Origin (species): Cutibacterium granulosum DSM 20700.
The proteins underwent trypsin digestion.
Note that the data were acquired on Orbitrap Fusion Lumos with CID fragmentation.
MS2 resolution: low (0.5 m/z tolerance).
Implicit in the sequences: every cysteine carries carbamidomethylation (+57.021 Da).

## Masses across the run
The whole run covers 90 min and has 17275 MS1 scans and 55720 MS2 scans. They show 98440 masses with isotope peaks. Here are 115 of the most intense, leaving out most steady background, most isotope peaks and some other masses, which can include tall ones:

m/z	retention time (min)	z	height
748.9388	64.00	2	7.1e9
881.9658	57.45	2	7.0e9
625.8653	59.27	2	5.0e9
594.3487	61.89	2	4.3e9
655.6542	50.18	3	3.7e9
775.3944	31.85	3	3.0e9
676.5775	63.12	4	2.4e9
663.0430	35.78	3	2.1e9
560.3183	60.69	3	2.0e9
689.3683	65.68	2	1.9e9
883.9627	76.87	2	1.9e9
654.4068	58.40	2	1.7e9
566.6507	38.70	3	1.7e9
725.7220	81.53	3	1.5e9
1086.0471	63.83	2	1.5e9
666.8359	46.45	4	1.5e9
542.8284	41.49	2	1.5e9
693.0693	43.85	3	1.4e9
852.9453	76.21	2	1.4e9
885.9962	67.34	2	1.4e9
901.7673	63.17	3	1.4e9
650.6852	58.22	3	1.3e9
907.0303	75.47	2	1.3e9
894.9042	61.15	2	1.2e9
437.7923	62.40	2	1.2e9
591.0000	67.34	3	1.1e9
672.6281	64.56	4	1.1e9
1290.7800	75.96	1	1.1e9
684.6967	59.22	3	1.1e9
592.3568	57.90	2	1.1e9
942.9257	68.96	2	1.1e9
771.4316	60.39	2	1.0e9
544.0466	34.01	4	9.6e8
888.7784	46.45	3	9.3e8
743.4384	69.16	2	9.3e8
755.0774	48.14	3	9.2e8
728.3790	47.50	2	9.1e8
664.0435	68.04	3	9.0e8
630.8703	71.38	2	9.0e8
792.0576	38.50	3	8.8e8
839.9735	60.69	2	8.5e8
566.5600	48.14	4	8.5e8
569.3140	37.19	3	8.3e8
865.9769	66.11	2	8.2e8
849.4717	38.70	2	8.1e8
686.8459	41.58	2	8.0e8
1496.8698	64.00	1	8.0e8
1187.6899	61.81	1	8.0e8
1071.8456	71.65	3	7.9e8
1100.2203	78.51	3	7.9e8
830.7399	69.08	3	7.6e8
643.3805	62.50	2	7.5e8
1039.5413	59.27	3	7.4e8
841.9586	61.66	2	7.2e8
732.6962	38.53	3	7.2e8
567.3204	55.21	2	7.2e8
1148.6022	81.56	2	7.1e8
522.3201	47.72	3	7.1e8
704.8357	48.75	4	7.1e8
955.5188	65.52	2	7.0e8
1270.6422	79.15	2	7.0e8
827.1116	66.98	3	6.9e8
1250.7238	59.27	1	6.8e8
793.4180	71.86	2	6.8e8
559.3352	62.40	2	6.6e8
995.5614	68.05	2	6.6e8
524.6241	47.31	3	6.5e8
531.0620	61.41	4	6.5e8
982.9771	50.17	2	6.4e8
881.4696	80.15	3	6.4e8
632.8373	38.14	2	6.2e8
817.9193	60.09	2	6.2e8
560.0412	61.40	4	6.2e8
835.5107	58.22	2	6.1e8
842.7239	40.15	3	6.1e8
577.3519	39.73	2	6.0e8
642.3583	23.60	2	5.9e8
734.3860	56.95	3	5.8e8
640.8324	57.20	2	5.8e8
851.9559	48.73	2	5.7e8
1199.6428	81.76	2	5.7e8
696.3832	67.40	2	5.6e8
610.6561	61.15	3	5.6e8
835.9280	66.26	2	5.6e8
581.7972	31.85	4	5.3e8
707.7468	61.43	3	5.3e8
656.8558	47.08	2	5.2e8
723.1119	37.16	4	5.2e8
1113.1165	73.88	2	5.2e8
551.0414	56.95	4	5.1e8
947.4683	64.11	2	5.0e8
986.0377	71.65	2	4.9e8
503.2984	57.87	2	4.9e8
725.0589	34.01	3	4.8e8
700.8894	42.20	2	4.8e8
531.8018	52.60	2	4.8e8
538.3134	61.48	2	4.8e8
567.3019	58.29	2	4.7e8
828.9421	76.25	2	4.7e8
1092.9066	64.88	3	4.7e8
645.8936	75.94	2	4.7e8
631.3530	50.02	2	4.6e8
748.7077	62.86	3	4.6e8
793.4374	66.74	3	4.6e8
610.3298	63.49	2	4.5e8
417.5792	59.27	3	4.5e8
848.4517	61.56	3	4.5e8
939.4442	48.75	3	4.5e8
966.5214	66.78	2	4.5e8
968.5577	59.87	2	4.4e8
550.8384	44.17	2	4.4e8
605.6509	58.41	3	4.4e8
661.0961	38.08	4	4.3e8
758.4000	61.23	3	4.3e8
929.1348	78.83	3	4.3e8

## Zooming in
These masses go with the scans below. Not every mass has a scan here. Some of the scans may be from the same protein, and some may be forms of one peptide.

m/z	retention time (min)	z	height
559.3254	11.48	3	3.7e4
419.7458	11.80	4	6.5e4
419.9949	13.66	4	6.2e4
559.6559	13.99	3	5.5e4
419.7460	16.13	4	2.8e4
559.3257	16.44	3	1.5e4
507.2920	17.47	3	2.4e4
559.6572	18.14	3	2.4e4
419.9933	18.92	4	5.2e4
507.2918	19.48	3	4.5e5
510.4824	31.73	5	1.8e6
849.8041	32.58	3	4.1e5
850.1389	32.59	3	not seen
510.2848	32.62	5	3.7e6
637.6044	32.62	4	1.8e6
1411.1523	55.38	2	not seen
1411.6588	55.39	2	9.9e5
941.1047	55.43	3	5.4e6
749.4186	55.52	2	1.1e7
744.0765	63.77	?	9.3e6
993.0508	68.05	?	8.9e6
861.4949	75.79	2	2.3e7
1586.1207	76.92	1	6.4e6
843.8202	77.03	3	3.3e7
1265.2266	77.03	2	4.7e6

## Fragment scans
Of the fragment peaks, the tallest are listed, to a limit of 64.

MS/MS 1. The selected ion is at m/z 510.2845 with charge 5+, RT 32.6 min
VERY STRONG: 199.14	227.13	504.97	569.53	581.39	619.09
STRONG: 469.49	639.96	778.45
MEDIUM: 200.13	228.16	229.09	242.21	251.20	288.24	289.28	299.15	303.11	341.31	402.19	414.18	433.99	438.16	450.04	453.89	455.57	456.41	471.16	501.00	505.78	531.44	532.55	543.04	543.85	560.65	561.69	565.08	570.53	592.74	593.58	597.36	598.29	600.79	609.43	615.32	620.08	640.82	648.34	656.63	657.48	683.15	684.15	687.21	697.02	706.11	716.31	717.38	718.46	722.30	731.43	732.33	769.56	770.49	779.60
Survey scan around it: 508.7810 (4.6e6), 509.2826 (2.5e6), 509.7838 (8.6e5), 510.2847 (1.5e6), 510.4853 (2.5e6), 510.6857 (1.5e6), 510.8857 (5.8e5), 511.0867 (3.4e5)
Interpreted peaks: y2 303.11, y8^2 469.49, y9^2 504.97, y10^2 569.53, y11^2 619.09, y12^2 683.15, y13^2 732.33, b2 227.13, b6 615.32, b10^2 543.04, b12^2 656.63, b13^2 706.11, b14^2 770.49, a2 199.14
Best candidate: ILSADDEKIVVQVEAANSKPHKR [99%]

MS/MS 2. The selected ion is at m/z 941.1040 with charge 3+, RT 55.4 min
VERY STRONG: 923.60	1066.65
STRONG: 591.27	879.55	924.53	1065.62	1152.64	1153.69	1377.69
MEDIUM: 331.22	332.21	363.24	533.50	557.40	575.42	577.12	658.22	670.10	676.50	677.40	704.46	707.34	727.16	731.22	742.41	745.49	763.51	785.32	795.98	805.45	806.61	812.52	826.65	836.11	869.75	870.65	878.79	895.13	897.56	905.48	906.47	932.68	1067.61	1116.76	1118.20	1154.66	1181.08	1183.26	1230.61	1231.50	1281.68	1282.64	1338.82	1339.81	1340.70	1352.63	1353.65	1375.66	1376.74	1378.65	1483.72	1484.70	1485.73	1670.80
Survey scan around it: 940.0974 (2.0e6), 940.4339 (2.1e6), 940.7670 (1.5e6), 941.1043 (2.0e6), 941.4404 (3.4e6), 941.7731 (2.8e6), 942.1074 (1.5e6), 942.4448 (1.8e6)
Interpreted peaks: y3 363.24, y5 591.27, y6 704.46, y7 805.45, y9 1065.62, y9^2 533.50, y10 1152.64, y10^2 577.12, y11 1281.68, y12 1338.82, y12^2 670.10, y26^2 1375.66, b14 1352.63, b15 1483.72, b15^2 742.41, b18^2 878.79, y11 M+1 1282.64, y12 M+1 1339.81, b14 M+1 1353.65, b15 M+1 1484.70
Best candidate: ATNAISHGLDDADAMGESPYTLEVTSR [90%]

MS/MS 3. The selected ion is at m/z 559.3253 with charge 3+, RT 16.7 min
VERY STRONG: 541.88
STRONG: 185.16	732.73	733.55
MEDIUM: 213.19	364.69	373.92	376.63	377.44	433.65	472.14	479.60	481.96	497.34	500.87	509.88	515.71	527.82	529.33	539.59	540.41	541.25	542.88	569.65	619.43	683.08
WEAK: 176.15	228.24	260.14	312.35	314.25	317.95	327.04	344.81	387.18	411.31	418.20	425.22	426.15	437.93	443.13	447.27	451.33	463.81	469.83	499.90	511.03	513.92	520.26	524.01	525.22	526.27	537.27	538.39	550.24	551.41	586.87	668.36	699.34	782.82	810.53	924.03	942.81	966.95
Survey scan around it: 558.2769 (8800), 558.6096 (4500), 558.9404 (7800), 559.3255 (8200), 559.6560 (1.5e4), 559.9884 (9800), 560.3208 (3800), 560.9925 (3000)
Compared with scan 1, the neutral mass is about 871.43 Da lighter. Recurring here: scan 1's y10^2, y12^2 and y13^2.
Interpreted peaks: y4 537.27, y7^2 433.65, y10^2 569.65, y12^2 683.08, y13^2 732.73, b2 213.19, b3 312.35, b5 539.59, b6 668.36, b8 810.53, y4-NH3 520.26, b10-H2O^2 497.34, a2 185.16, y4 M+1 538.39
Best candidate: IVVQVEAANSKPHKR [98%]

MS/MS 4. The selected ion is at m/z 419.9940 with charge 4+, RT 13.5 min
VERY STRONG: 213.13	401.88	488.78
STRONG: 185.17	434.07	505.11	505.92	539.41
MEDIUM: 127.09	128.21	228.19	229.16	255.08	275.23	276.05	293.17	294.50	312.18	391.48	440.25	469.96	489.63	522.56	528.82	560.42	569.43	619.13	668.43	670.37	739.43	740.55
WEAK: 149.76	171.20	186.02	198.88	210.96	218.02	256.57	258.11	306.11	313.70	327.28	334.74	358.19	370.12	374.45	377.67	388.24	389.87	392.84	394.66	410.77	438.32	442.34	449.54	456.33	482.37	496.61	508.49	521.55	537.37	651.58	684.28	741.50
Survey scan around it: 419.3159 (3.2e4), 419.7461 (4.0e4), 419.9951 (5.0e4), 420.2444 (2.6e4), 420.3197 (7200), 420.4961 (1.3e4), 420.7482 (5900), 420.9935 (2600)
Against scan 3, this peptide measures about 0.99 Da heavier. Shared peaks include that scan's b2, b3, b5, b6, y4 and y7^2.
Interpreted peaks: y4 537.37, y7^2 434.07, y8^2 469.96, y9^2 505.11, b2 213.13, b3 312.18, b5 539.41, b6 668.43, b7 739.43, a2 185.17, y3 or b4 440.25, y11^2 or b12^2 619.13, b7 M+1 740.55
Best candidate: IVVQVEAAN[+0.9840]SKPHKR [80%] / IVVQVEAANSKPHKR[+0.9840] [5%]

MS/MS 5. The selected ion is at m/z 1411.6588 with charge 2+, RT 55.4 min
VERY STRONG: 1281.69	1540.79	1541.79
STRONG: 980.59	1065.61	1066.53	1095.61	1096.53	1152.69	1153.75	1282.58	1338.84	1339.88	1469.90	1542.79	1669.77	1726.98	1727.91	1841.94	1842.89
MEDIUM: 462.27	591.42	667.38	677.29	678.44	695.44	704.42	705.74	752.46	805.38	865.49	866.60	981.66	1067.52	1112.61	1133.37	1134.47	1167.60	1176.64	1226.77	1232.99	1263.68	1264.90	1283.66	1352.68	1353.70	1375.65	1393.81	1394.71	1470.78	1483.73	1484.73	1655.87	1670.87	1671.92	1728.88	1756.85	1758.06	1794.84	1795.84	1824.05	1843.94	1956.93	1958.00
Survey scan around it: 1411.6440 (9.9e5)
Interpreted peaks: y4 462.27, y5 591.42, y6 704.42, y9 1065.61, y10 1152.69, y12 1338.84, y13 1469.90, y14 1540.79, y15 1655.87, y16 1726.98, y17 1841.94, y18 1956.93, y26^2 1375.65, b7 695.44, b8 752.46, b9 865.49, b10 980.59, b11 1095.61, b14 1352.68, b15 1483.73, b17 1669.77, b18 1756.85, b7-NH3 678.44, a7 667.38, b13-H2O or y11-H2O 1263.68, y11 or b13 1281.69, b9 M+1 866.60, b10 M+1 981.66, y9 M+1 1066.53, b11 M+1 1096.53, y10 M+1 1153.75, y12 M+1 1339.88, b14 M+1 1353.70, y13 M+1 1470.78, b15 M+1 1484.73, y14 M+1 1541.79, b17 M+1 1670.87, y16 M+1 1727.91, y17 M+1 1842.89
Best candidate: ATNAISHGLDDADAMGESPYTLEVTSR with an M+1 precursor [98%]

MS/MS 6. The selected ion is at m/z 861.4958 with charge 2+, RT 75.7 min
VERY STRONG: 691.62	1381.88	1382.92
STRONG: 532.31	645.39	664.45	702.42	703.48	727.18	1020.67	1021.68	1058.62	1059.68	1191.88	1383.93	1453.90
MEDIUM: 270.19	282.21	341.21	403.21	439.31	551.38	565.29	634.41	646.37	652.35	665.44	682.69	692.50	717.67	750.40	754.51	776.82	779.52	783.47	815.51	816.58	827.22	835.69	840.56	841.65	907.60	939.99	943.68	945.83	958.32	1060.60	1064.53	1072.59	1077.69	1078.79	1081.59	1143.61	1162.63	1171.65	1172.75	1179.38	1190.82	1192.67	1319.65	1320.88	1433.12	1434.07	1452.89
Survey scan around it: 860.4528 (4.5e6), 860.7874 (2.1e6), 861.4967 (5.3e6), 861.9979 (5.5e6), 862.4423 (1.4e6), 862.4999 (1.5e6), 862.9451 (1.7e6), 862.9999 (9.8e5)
Interpreted peaks: y3 403.21, y4 532.31, y5 645.39, y6 702.42, y7 815.51, y8 943.68, y9 1058.62, y10 1171.65, y12 1381.88, y12^2 691.62, y13 1452.89, y13^2 727.18, y14^2 776.82, b3 270.19, b4 341.21, b6 551.38, b7 664.45, b8 779.52, b9 907.60, b10 1020.67, b11 1077.69, b12 1190.82, b13 1319.65, b12-H2O 1172.75, y5 M+1 646.37, b7 M+1 665.44, y7 M+1 816.58, b10 M+1 1021.68, y12 M+1 1382.92
Best candidate: AVVAPILDQLGLELDR [99%]

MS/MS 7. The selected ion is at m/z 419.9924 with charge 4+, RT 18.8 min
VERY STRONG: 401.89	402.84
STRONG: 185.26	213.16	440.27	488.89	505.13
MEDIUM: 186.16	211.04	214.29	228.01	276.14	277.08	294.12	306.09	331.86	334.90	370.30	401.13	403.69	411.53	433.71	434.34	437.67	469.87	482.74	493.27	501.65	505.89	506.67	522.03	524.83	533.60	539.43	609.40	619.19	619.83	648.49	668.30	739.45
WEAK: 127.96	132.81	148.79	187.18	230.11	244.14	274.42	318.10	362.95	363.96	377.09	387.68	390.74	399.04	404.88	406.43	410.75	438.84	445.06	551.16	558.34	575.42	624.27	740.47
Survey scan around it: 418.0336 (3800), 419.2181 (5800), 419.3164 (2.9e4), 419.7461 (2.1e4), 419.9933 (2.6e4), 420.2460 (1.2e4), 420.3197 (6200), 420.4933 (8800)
Against scan 3, this peptide measures about 0.99 Da heavier. Recurring here: that scan's b2, b5 and b6.
Interpreted peaks: y7^2 434.34, y8^2 469.87, y9^2 505.13, y13^3 488.89, y14^3 522.03, b2 213.16, b5 539.43, b6 668.30, b6^2 334.90, b7 739.45, b14^3 501.65, a2 185.26, y3 or b4 440.27, y11^2 or b12^2 619.19, b7 M+1 740.47
Best candidate: IVVQVEAAN[+0.9840]SKPHKR [55%] / IVVQVEAANSKPHKR[+0.9840] [5%]

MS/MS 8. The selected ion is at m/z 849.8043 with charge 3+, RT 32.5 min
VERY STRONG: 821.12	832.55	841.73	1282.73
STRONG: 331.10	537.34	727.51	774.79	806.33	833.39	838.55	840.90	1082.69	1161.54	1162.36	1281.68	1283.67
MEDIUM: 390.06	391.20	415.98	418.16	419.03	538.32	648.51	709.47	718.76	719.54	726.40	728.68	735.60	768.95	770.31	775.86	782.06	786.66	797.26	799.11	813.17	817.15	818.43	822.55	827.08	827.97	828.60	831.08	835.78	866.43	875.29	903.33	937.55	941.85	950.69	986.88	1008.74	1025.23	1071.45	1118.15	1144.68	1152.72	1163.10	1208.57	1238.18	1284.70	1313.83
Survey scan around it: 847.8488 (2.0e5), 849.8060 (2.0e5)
Interpreted peaks: y4 537.34, y7 866.43, y8 937.55, y9 1008.74, y14^2 782.06, y15^2 838.55, y21^2 1161.54, y21^3 774.79, b14^2 770.31, b15^2 806.33, b16^2 841.73, b18^2 941.85, b7-H2O 726.40, b16-H2O^2 832.55, y4 M+1 538.32
Best candidate: ILSADDEKIVVQVEAANSKPHKR [90%]

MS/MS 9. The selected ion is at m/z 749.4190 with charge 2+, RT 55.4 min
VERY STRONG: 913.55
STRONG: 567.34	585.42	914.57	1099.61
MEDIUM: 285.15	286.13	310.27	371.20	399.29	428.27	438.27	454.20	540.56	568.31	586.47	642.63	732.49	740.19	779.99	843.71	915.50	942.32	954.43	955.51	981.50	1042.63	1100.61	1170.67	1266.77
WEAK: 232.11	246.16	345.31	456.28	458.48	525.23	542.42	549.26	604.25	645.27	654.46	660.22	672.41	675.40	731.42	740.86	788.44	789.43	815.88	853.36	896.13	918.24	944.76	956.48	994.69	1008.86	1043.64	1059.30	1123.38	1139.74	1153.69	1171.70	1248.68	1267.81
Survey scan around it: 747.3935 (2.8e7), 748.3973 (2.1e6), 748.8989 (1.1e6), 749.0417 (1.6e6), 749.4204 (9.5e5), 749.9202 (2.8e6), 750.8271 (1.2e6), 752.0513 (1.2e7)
Interpreted peaks: y2 232.11, y3 345.31, y4 458.48, y5 586.47, y8 913.55, y9 1042.63, y10 1099.61, y11 1170.67, y12^2 642.63, b4 399.29, b5 456.28, b6 585.42, b12 1266.77, b3-H2O 310.27, b5-H2O 438.27, b6-H2O 567.34, b12-H2O 1248.68, a4 371.20, a5 428.27, a7 654.46, prec-H2O^2 740.19, b6-H2O M+1 568.31, y8 M+1 914.57, y9 M+1 1043.64, y10 M+1 1100.61, y11 M+1 1171.70, b12 M+1 1267.81
Best candidate: LTLAGEPTEQLLGR [99%]

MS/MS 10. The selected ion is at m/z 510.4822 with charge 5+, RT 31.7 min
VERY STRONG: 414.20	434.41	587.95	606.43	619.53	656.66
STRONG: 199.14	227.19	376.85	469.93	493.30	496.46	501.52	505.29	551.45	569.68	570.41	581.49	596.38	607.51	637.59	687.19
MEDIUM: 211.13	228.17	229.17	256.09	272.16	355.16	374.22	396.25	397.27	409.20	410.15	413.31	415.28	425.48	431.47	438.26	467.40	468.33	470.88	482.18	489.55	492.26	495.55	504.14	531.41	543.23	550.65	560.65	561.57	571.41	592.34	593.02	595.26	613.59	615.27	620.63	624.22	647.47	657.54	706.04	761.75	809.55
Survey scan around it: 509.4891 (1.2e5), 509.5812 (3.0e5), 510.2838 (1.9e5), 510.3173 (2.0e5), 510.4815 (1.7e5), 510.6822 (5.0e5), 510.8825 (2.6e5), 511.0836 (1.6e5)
Against scan 1, this peptide measures about 0.99 Da heavier. Recurring here: that scan's b2, b6, b12^2, b13^2, y8^2, y9^2 and y11^2.
Interpreted peaks: y6^2 376.85, y7^2 434.41, y8^2 469.93, y9^2 505.29, y11^2 619.53, b2 227.19, b6 615.27, b9^2 493.30, b11^2 592.34, b12^2 656.66, b13^2 706.04, a2 199.14, b12-H2O^2 or y5-H2O 647.47
Best candidate: ILSADDEKIVVQVEAAN[+0.9840]SKPHKR [95%]

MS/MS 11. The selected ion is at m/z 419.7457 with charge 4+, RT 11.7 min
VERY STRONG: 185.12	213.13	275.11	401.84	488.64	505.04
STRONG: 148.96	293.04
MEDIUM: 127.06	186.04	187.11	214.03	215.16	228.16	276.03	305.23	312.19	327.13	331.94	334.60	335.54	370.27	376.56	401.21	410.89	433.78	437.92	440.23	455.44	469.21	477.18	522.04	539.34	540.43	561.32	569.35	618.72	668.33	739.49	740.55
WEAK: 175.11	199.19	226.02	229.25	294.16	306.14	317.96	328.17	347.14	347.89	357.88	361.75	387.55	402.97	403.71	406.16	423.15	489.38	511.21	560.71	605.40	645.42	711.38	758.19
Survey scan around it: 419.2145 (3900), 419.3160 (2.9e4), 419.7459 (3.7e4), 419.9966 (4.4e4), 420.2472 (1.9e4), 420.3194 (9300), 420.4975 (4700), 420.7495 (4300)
The same neutral mass as scan 3, at another charge, but 5 min earlier. Recurring here: that scan's b2, b3, b5, b6, y7^2 and y10^2.
Interpreted peaks: y1 175.11, y7^2 433.78, y8^2 469.21, y9^2 505.04, y10^2 569.35, y13^3 488.64, b2 213.13, b3 312.19, b5 539.34, b6 668.33, b7 739.49, b7^2 370.27, a2 185.12, y3 or b4 440.23, b7 M+1 740.55
Best candidate: IVVQVEAANSKPHKR [98%]

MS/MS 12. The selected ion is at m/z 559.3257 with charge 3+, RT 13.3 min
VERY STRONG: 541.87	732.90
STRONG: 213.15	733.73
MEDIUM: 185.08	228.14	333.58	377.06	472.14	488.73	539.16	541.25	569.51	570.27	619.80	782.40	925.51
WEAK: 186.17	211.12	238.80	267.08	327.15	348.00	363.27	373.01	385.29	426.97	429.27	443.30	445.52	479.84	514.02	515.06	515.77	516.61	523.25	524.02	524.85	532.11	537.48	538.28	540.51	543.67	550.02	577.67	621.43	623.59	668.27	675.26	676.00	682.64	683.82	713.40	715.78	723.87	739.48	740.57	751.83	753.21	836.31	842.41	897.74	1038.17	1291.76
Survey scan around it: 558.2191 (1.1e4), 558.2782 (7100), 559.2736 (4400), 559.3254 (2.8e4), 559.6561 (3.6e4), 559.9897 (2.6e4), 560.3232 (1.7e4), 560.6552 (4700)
Same precursor as scan 3, but 3 min earlier. The peaks in common include that scan's b2, b6, y4, y10^2 and y13^2.
Interpreted peaks: y4 537.48, y10^2 569.51, y13^2 732.90, y13^3 488.73, y14^2 782.40, b2 213.15, b6 668.27, b7 739.48, b11^2 570.27, a2 185.08, b7 M+1 740.57
Best candidate: IVVQVEAANSKPHKR [99%]

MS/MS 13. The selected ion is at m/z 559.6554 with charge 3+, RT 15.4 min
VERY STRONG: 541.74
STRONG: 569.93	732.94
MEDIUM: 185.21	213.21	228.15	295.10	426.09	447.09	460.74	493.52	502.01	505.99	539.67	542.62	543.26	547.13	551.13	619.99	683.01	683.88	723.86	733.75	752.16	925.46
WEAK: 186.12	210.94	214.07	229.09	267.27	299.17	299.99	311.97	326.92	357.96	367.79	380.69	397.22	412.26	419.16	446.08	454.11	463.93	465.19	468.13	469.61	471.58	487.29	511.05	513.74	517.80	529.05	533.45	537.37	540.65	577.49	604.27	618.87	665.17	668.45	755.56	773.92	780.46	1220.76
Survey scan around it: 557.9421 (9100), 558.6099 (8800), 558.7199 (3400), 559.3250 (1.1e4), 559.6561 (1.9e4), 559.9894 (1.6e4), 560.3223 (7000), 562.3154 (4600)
Against scan 12, this peptide measures about 0.99 Da heavier. Recurring here: scan 12's b2, b6, y4, y10^2 and y13^2.
Interpreted peaks: y4 537.37, y10^2 569.93, y12^2 683.01, y13^2 732.94, b2 213.21, b5 539.67, b6 668.45, b9 925.46, a2 185.21, b5 M+1 540.65
Best candidate: IVVQVEAAN[+0.9840]SKPHKR [95%]

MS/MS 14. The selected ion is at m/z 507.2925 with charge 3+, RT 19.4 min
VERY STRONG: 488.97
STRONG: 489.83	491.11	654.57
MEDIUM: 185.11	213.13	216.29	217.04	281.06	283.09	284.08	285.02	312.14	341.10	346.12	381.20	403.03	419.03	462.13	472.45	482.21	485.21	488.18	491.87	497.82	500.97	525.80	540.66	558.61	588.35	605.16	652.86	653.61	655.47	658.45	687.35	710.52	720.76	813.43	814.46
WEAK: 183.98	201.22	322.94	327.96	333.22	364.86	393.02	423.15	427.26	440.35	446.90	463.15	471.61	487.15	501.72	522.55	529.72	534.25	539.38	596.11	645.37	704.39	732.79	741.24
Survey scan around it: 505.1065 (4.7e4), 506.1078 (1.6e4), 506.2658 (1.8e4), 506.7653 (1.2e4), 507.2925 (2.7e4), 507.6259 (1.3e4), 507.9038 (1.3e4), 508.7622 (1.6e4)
Relative to scan 11, the neutral mass is about 156.10 Da lighter. Shared peaks include that scan's b2, b3 and b5. Moved by the same mass, divided by the ion's charge: that scan's y10^2 to 491.11 (y9^2 here).
Interpreted peaks: y3 381.20, y6 710.52, y8^3 285.02, y9^2 491.11, y11^2 605.16, y12^2 654.57, b2 213.13, b3 312.14, b4 440.35, b5 539.38, a2 185.11
Best candidate: IVVQVEAANSKPHK [99%]

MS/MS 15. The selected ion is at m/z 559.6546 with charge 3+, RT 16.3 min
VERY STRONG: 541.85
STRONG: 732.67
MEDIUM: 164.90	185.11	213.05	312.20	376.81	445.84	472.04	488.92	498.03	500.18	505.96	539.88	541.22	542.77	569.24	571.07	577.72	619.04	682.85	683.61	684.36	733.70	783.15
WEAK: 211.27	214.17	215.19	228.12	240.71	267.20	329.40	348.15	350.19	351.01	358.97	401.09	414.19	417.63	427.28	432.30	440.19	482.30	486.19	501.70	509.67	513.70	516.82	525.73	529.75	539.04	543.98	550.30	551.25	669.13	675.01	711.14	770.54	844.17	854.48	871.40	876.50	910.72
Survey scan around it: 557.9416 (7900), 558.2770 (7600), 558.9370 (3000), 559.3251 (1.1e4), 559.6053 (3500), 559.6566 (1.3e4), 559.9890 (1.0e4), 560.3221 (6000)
Relative to scan 12, this peptide measures about 0.99 Da heavier. The peaks in common include scan 12's b2, y10^2, y13^2 and y13^3.
Interpreted peaks: y3 440.19, y10^2 569.24, y11^2 619.04, y12^2 683.61, y13^2 732.67, y13^3 488.92, b2 213.05, b3 312.20, a2 185.11
Best candidate: IVVQ[+0.9840]VEAANSKPHKR [85%] / IVVQVEAAN[+0.9840]SKPHKR [5%]

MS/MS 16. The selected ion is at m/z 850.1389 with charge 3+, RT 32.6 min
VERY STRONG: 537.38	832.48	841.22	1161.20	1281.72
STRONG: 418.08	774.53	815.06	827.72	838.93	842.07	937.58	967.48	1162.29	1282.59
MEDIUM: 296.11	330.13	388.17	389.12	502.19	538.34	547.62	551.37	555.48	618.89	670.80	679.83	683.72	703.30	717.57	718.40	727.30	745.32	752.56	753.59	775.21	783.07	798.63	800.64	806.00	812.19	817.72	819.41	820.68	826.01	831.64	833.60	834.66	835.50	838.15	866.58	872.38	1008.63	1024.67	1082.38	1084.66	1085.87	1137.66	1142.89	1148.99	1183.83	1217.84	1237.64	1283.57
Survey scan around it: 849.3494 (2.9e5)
Interpreted peaks: y4 537.38, y6 752.56, y7 866.58, y8 937.58, y9 1008.63, y10 1137.66, y11^2 618.89, y15^2 838.93, y18^2 1024.67, y18^3 683.72, y19^2 1082.38, y21^2 1161.20, y22^2 1217.84, b8 872.38, b10 1084.66, b11 1183.83, b15^2 806.00, b16^2 841.22, b16-H2O^2 832.48, y17^2 or b9-H2O 967.48, y4 M+1 538.34, y6 M+1 753.59
Best candidate: ILSADDEKIVVQVEAANSKPHKR with an M+1 precursor [98%]

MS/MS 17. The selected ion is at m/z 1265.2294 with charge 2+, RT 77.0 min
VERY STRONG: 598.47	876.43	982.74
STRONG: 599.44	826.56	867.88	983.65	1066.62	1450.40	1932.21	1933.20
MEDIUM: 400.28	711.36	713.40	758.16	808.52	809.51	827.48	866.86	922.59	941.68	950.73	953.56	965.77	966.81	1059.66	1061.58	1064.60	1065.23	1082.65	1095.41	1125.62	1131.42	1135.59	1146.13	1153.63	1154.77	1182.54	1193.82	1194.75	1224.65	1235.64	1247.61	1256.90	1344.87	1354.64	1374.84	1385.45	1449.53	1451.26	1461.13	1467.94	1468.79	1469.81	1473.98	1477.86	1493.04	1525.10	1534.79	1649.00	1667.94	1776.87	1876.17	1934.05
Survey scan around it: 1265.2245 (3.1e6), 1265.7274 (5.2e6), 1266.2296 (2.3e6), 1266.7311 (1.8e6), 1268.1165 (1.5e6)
Interpreted peaks: y4 400.28, y6 598.47, y7 713.40, y8 826.56, y9 982.74, y16^2 876.43, y20^2 1095.41, b18 1932.21, y8-H2O 808.52, y11-NH3 1193.82, b11-H2O 1059.66, y6 M+1 599.44, y8 M+1 827.48, y9 M+1 983.65, b18 M+1 1933.20
Best candidate: AVVAPILDQLGLELDRIDVVPAGR [90%]

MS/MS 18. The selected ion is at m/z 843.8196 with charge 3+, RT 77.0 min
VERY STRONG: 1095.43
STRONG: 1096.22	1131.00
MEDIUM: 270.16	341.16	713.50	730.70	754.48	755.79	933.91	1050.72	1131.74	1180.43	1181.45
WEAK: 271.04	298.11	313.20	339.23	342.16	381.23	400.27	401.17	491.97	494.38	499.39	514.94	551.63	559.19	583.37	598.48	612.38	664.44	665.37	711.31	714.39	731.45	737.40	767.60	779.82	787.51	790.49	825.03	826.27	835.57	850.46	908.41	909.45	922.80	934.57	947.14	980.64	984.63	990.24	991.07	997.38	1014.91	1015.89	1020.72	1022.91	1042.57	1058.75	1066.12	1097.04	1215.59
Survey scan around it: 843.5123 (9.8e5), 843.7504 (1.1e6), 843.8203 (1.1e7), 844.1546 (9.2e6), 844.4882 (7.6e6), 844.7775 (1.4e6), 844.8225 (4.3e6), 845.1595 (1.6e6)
Same neutral mass as scan 17, at another charge and at about the same time. The peaks in common include that scan's y4, y6, y7 and y20^2.
Interpreted peaks: y4 400.27, y5 499.39, y6 598.48, y7 713.50, y9^2 491.97, y14^2 755.79, y17^2 933.91, y18^2 990.24, y20^2 1095.43, y20^3 730.70, y21^2 1131.00, y21^3 754.48, y22^2 1180.43, b3 270.16, b4 341.16, b7 664.44, b10 1020.72, b7 M+1 665.37, y7 M+1 714.39
Best candidate: AVVAPILDQLGLELDRIDVVPAGR [99%]

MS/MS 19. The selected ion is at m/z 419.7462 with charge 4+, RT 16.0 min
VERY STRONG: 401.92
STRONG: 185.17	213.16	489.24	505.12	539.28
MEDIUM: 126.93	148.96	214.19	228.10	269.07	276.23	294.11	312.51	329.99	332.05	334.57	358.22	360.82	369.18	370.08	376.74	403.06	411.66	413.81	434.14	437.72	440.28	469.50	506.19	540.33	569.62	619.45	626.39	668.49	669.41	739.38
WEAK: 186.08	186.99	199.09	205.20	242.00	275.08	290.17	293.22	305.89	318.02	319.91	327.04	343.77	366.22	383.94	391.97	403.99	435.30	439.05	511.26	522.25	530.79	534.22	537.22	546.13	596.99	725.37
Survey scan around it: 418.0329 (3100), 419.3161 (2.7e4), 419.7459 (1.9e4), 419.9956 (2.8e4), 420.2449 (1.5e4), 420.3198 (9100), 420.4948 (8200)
The same neutral mass as scan 12, in a different charge state, but 3 min later. The peaks in common include scan 12's b2, b6, b7, y4 and y10^2.
Interpreted peaks: y4 537.22, y4^2 269.07, y7^2 434.14, y9^2 505.12, y10^2 569.62, b2 213.16, b5 539.28, b6 668.49, b7 739.38, b3-H2O 294.11, a2 185.17, b5 M+1 540.33
Best candidate: IVVQVEAANSKPHKR [99%]

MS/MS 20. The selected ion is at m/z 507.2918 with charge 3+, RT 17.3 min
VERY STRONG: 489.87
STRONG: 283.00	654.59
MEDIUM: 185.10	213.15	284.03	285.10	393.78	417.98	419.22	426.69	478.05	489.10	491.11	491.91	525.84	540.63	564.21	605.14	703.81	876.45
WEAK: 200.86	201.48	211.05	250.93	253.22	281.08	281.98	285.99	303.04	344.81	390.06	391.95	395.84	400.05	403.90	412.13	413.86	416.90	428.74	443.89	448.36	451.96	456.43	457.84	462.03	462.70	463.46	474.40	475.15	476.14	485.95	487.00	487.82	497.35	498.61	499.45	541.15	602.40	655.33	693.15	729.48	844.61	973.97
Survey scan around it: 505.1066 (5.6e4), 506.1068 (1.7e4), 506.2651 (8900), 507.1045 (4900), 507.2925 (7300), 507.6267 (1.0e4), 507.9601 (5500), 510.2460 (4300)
The same precursor as scan 14, but 2 min earlier. Shared peaks include that scan's b2, y11^2 and y12^2.
Interpreted peaks: y8^2 426.69, y11^2 605.14, y12^2 654.59, y13^2 703.81, b2 213.15, y8-H2O^2 417.98, a2 185.10
Best candidate: IVVQVEAANSKPHK [98%]

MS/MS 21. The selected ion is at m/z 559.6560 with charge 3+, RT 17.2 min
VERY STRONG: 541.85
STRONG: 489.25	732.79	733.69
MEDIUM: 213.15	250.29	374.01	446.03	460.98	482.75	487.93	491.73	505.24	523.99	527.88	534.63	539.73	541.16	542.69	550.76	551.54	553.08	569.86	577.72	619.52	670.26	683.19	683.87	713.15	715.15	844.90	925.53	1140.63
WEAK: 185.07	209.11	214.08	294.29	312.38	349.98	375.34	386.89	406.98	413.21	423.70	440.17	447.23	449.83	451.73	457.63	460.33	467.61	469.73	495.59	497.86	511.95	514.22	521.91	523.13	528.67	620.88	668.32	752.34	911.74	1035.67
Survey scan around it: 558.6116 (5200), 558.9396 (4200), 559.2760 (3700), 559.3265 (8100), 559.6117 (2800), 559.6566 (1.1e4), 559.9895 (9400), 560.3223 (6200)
Same precursor as scan 13, but 2 min later. Shared peaks include that scan's b2, b6, b9, y10^2, y12^2 and y13^2.
Interpreted peaks: y8^2 469.73, y9^2 505.24, y10^2 569.86, y12^2 683.19, y13^2 732.79, y13^3 489.25, b2 213.15, b3 312.38, b6 668.32, b9 925.53, b11 1140.63, b3-H2O 294.29, a2 185.07, y11^2 or b12^2 619.52
Best candidate: IVVQVEAAN[+0.9840]SKPHKR [95%]

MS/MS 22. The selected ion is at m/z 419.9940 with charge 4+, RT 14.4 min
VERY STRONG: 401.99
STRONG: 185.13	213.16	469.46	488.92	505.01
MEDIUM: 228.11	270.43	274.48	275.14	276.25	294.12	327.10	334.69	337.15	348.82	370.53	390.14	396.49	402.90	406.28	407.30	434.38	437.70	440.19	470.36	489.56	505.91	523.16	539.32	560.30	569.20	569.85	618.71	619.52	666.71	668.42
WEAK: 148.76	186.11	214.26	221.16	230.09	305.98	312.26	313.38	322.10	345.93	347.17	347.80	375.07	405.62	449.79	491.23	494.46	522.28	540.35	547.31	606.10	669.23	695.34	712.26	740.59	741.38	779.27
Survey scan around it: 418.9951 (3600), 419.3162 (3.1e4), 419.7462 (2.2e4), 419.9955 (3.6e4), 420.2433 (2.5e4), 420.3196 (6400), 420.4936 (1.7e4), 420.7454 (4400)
Interpreted peaks: y8^2 469.46, y9^2 505.01, y10^2 569.85, y13^3 488.92, b2 213.16, b3 312.26, b4 440.19, b5 539.32, b6 668.42, b6^2 334.69, b7^2 370.53, a2 185.13, b5 M+1 540.35, b6 M+1 669.23
Best candidate: IVVQVEAANSKPHKR[+0.9840] [45%] / IVVQVEAAN[+0.9840]SKPHKR [35%] / IVVQ[+0.9840]VEAANSKPHKR [5%]

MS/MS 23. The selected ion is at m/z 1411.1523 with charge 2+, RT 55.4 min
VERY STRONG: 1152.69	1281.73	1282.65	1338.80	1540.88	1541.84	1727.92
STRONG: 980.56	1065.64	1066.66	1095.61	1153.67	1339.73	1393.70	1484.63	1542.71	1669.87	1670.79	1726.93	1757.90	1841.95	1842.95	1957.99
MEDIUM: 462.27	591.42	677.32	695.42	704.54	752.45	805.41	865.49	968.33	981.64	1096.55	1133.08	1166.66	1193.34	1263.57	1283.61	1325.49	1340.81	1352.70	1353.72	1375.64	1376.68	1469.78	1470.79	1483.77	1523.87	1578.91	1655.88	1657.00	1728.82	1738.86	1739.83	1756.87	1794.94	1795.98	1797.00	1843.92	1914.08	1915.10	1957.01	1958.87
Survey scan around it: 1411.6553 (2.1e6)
Same neutral mass as scan 2, at another charge and at about the same time. The peaks in common include that scan's b14, b15, y5, y6, y7, y9, y10 and y12.
Interpreted peaks: y4 462.27, y5 591.42, y6 704.54, y7 805.41, y9 1065.64, y10 1152.69, y12 1338.80, y13 1469.78, y14 1540.88, y15 1655.88, y16 1726.93, y17 1841.95, y18 1957.01, y25^2 1325.49, b7 695.42, b8 752.45, b9 865.49, b10 980.56, b11 1095.61, b12 1166.66, b14 1352.70, b15 1483.77, b17 1669.87, b18 1756.87, y14-NH3 1523.87, b18-H2O 1738.86, y11 or b13 1281.73, b10 M+1 981.64, y9 M+1 1066.66, b11 M+1 1096.55, y10 M+1 1153.67, y12 M+1 1339.73, b14 M+1 1353.72, y13 M+1 1470.79, y14 M+1 1541.84, y15 M+1 1657.00, b17 M+1 1670.79, y16 M+1 1727.92, b18 M+1 1757.90, y17 M+1 1842.95
Best candidate: ATNAISHGLDDADAMGESPYTLEVTSR [99%]

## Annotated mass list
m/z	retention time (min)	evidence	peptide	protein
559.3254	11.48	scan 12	IVVQVEAANSKPHKR	rimP
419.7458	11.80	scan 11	IVVQVEAANSKPHKR	rimP
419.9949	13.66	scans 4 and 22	IVVQVEAAN[+0.9840]SKPHKR (site uncertain)	rimP
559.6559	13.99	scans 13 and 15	IVVQVEAAN[+0.9840]SKPHKR	rimP
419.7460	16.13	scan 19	IVVQVEAANSKPHKR	rimP
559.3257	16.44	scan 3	IVVQVEAANSKPHKR	rimP
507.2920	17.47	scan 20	IVVQVEAANSKPHK	rimP
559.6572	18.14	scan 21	IVVQVEAAN[+0.9840]SKPHKR	rimP
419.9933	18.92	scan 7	IVVQVEAAN[+0.9840]SKPHKR (uncertain)	rimP, if the peptide is right
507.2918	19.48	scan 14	IVVQVEAANSKPHK	rimP
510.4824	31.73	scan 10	ILSADDEKIVVQVEAAN[+0.9840]SKPHKR	rimP
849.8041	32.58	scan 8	ILSADDEKIVVQVEAANSKPHKR	rimP
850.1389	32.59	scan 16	ILSADDEKIVVQVEAANSKPHKR with an M+1 precursor	rimP
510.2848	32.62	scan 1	ILSADDEKIVVQVEAANSKPHKR	rimP
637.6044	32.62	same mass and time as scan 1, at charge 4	ILSADDEKIVVQVEAANSKPHKR	rimP
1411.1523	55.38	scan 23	ATNAISHGLDDADAMGESPYTLEVTSR	rimP
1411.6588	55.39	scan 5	ATNAISHGLDDADAMGESPYTLEVTSR with an M+1 precursor	rimP
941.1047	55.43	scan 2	ATNAISHGLDDADAMGESPYTLEVTSR	rimP
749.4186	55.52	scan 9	LTLAGEPTEQLLGR	rimP
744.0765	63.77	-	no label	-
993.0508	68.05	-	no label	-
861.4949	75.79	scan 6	AVVAPILDQLGLELDR	rimP
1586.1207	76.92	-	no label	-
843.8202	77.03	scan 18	AVVAPILDQLGLELDRIDVVPAGR	rimP
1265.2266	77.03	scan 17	AVVAPILDQLGLELDRIDVVPAGR	rimP

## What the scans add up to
- Scans 1, 2, 3, 4, 5, 6, 8, 9, 10, 11, 12, 13, 14, 15, 16, 17, 18, 19, 20, 21, 22 and 23: 7 peptides of Ribosome maturation factor RimP (rimP, A0A9X5R210). These scans cover residues 8-31, 57-83 and 105-141 of its 171 residues. Scan 7 may belong here too.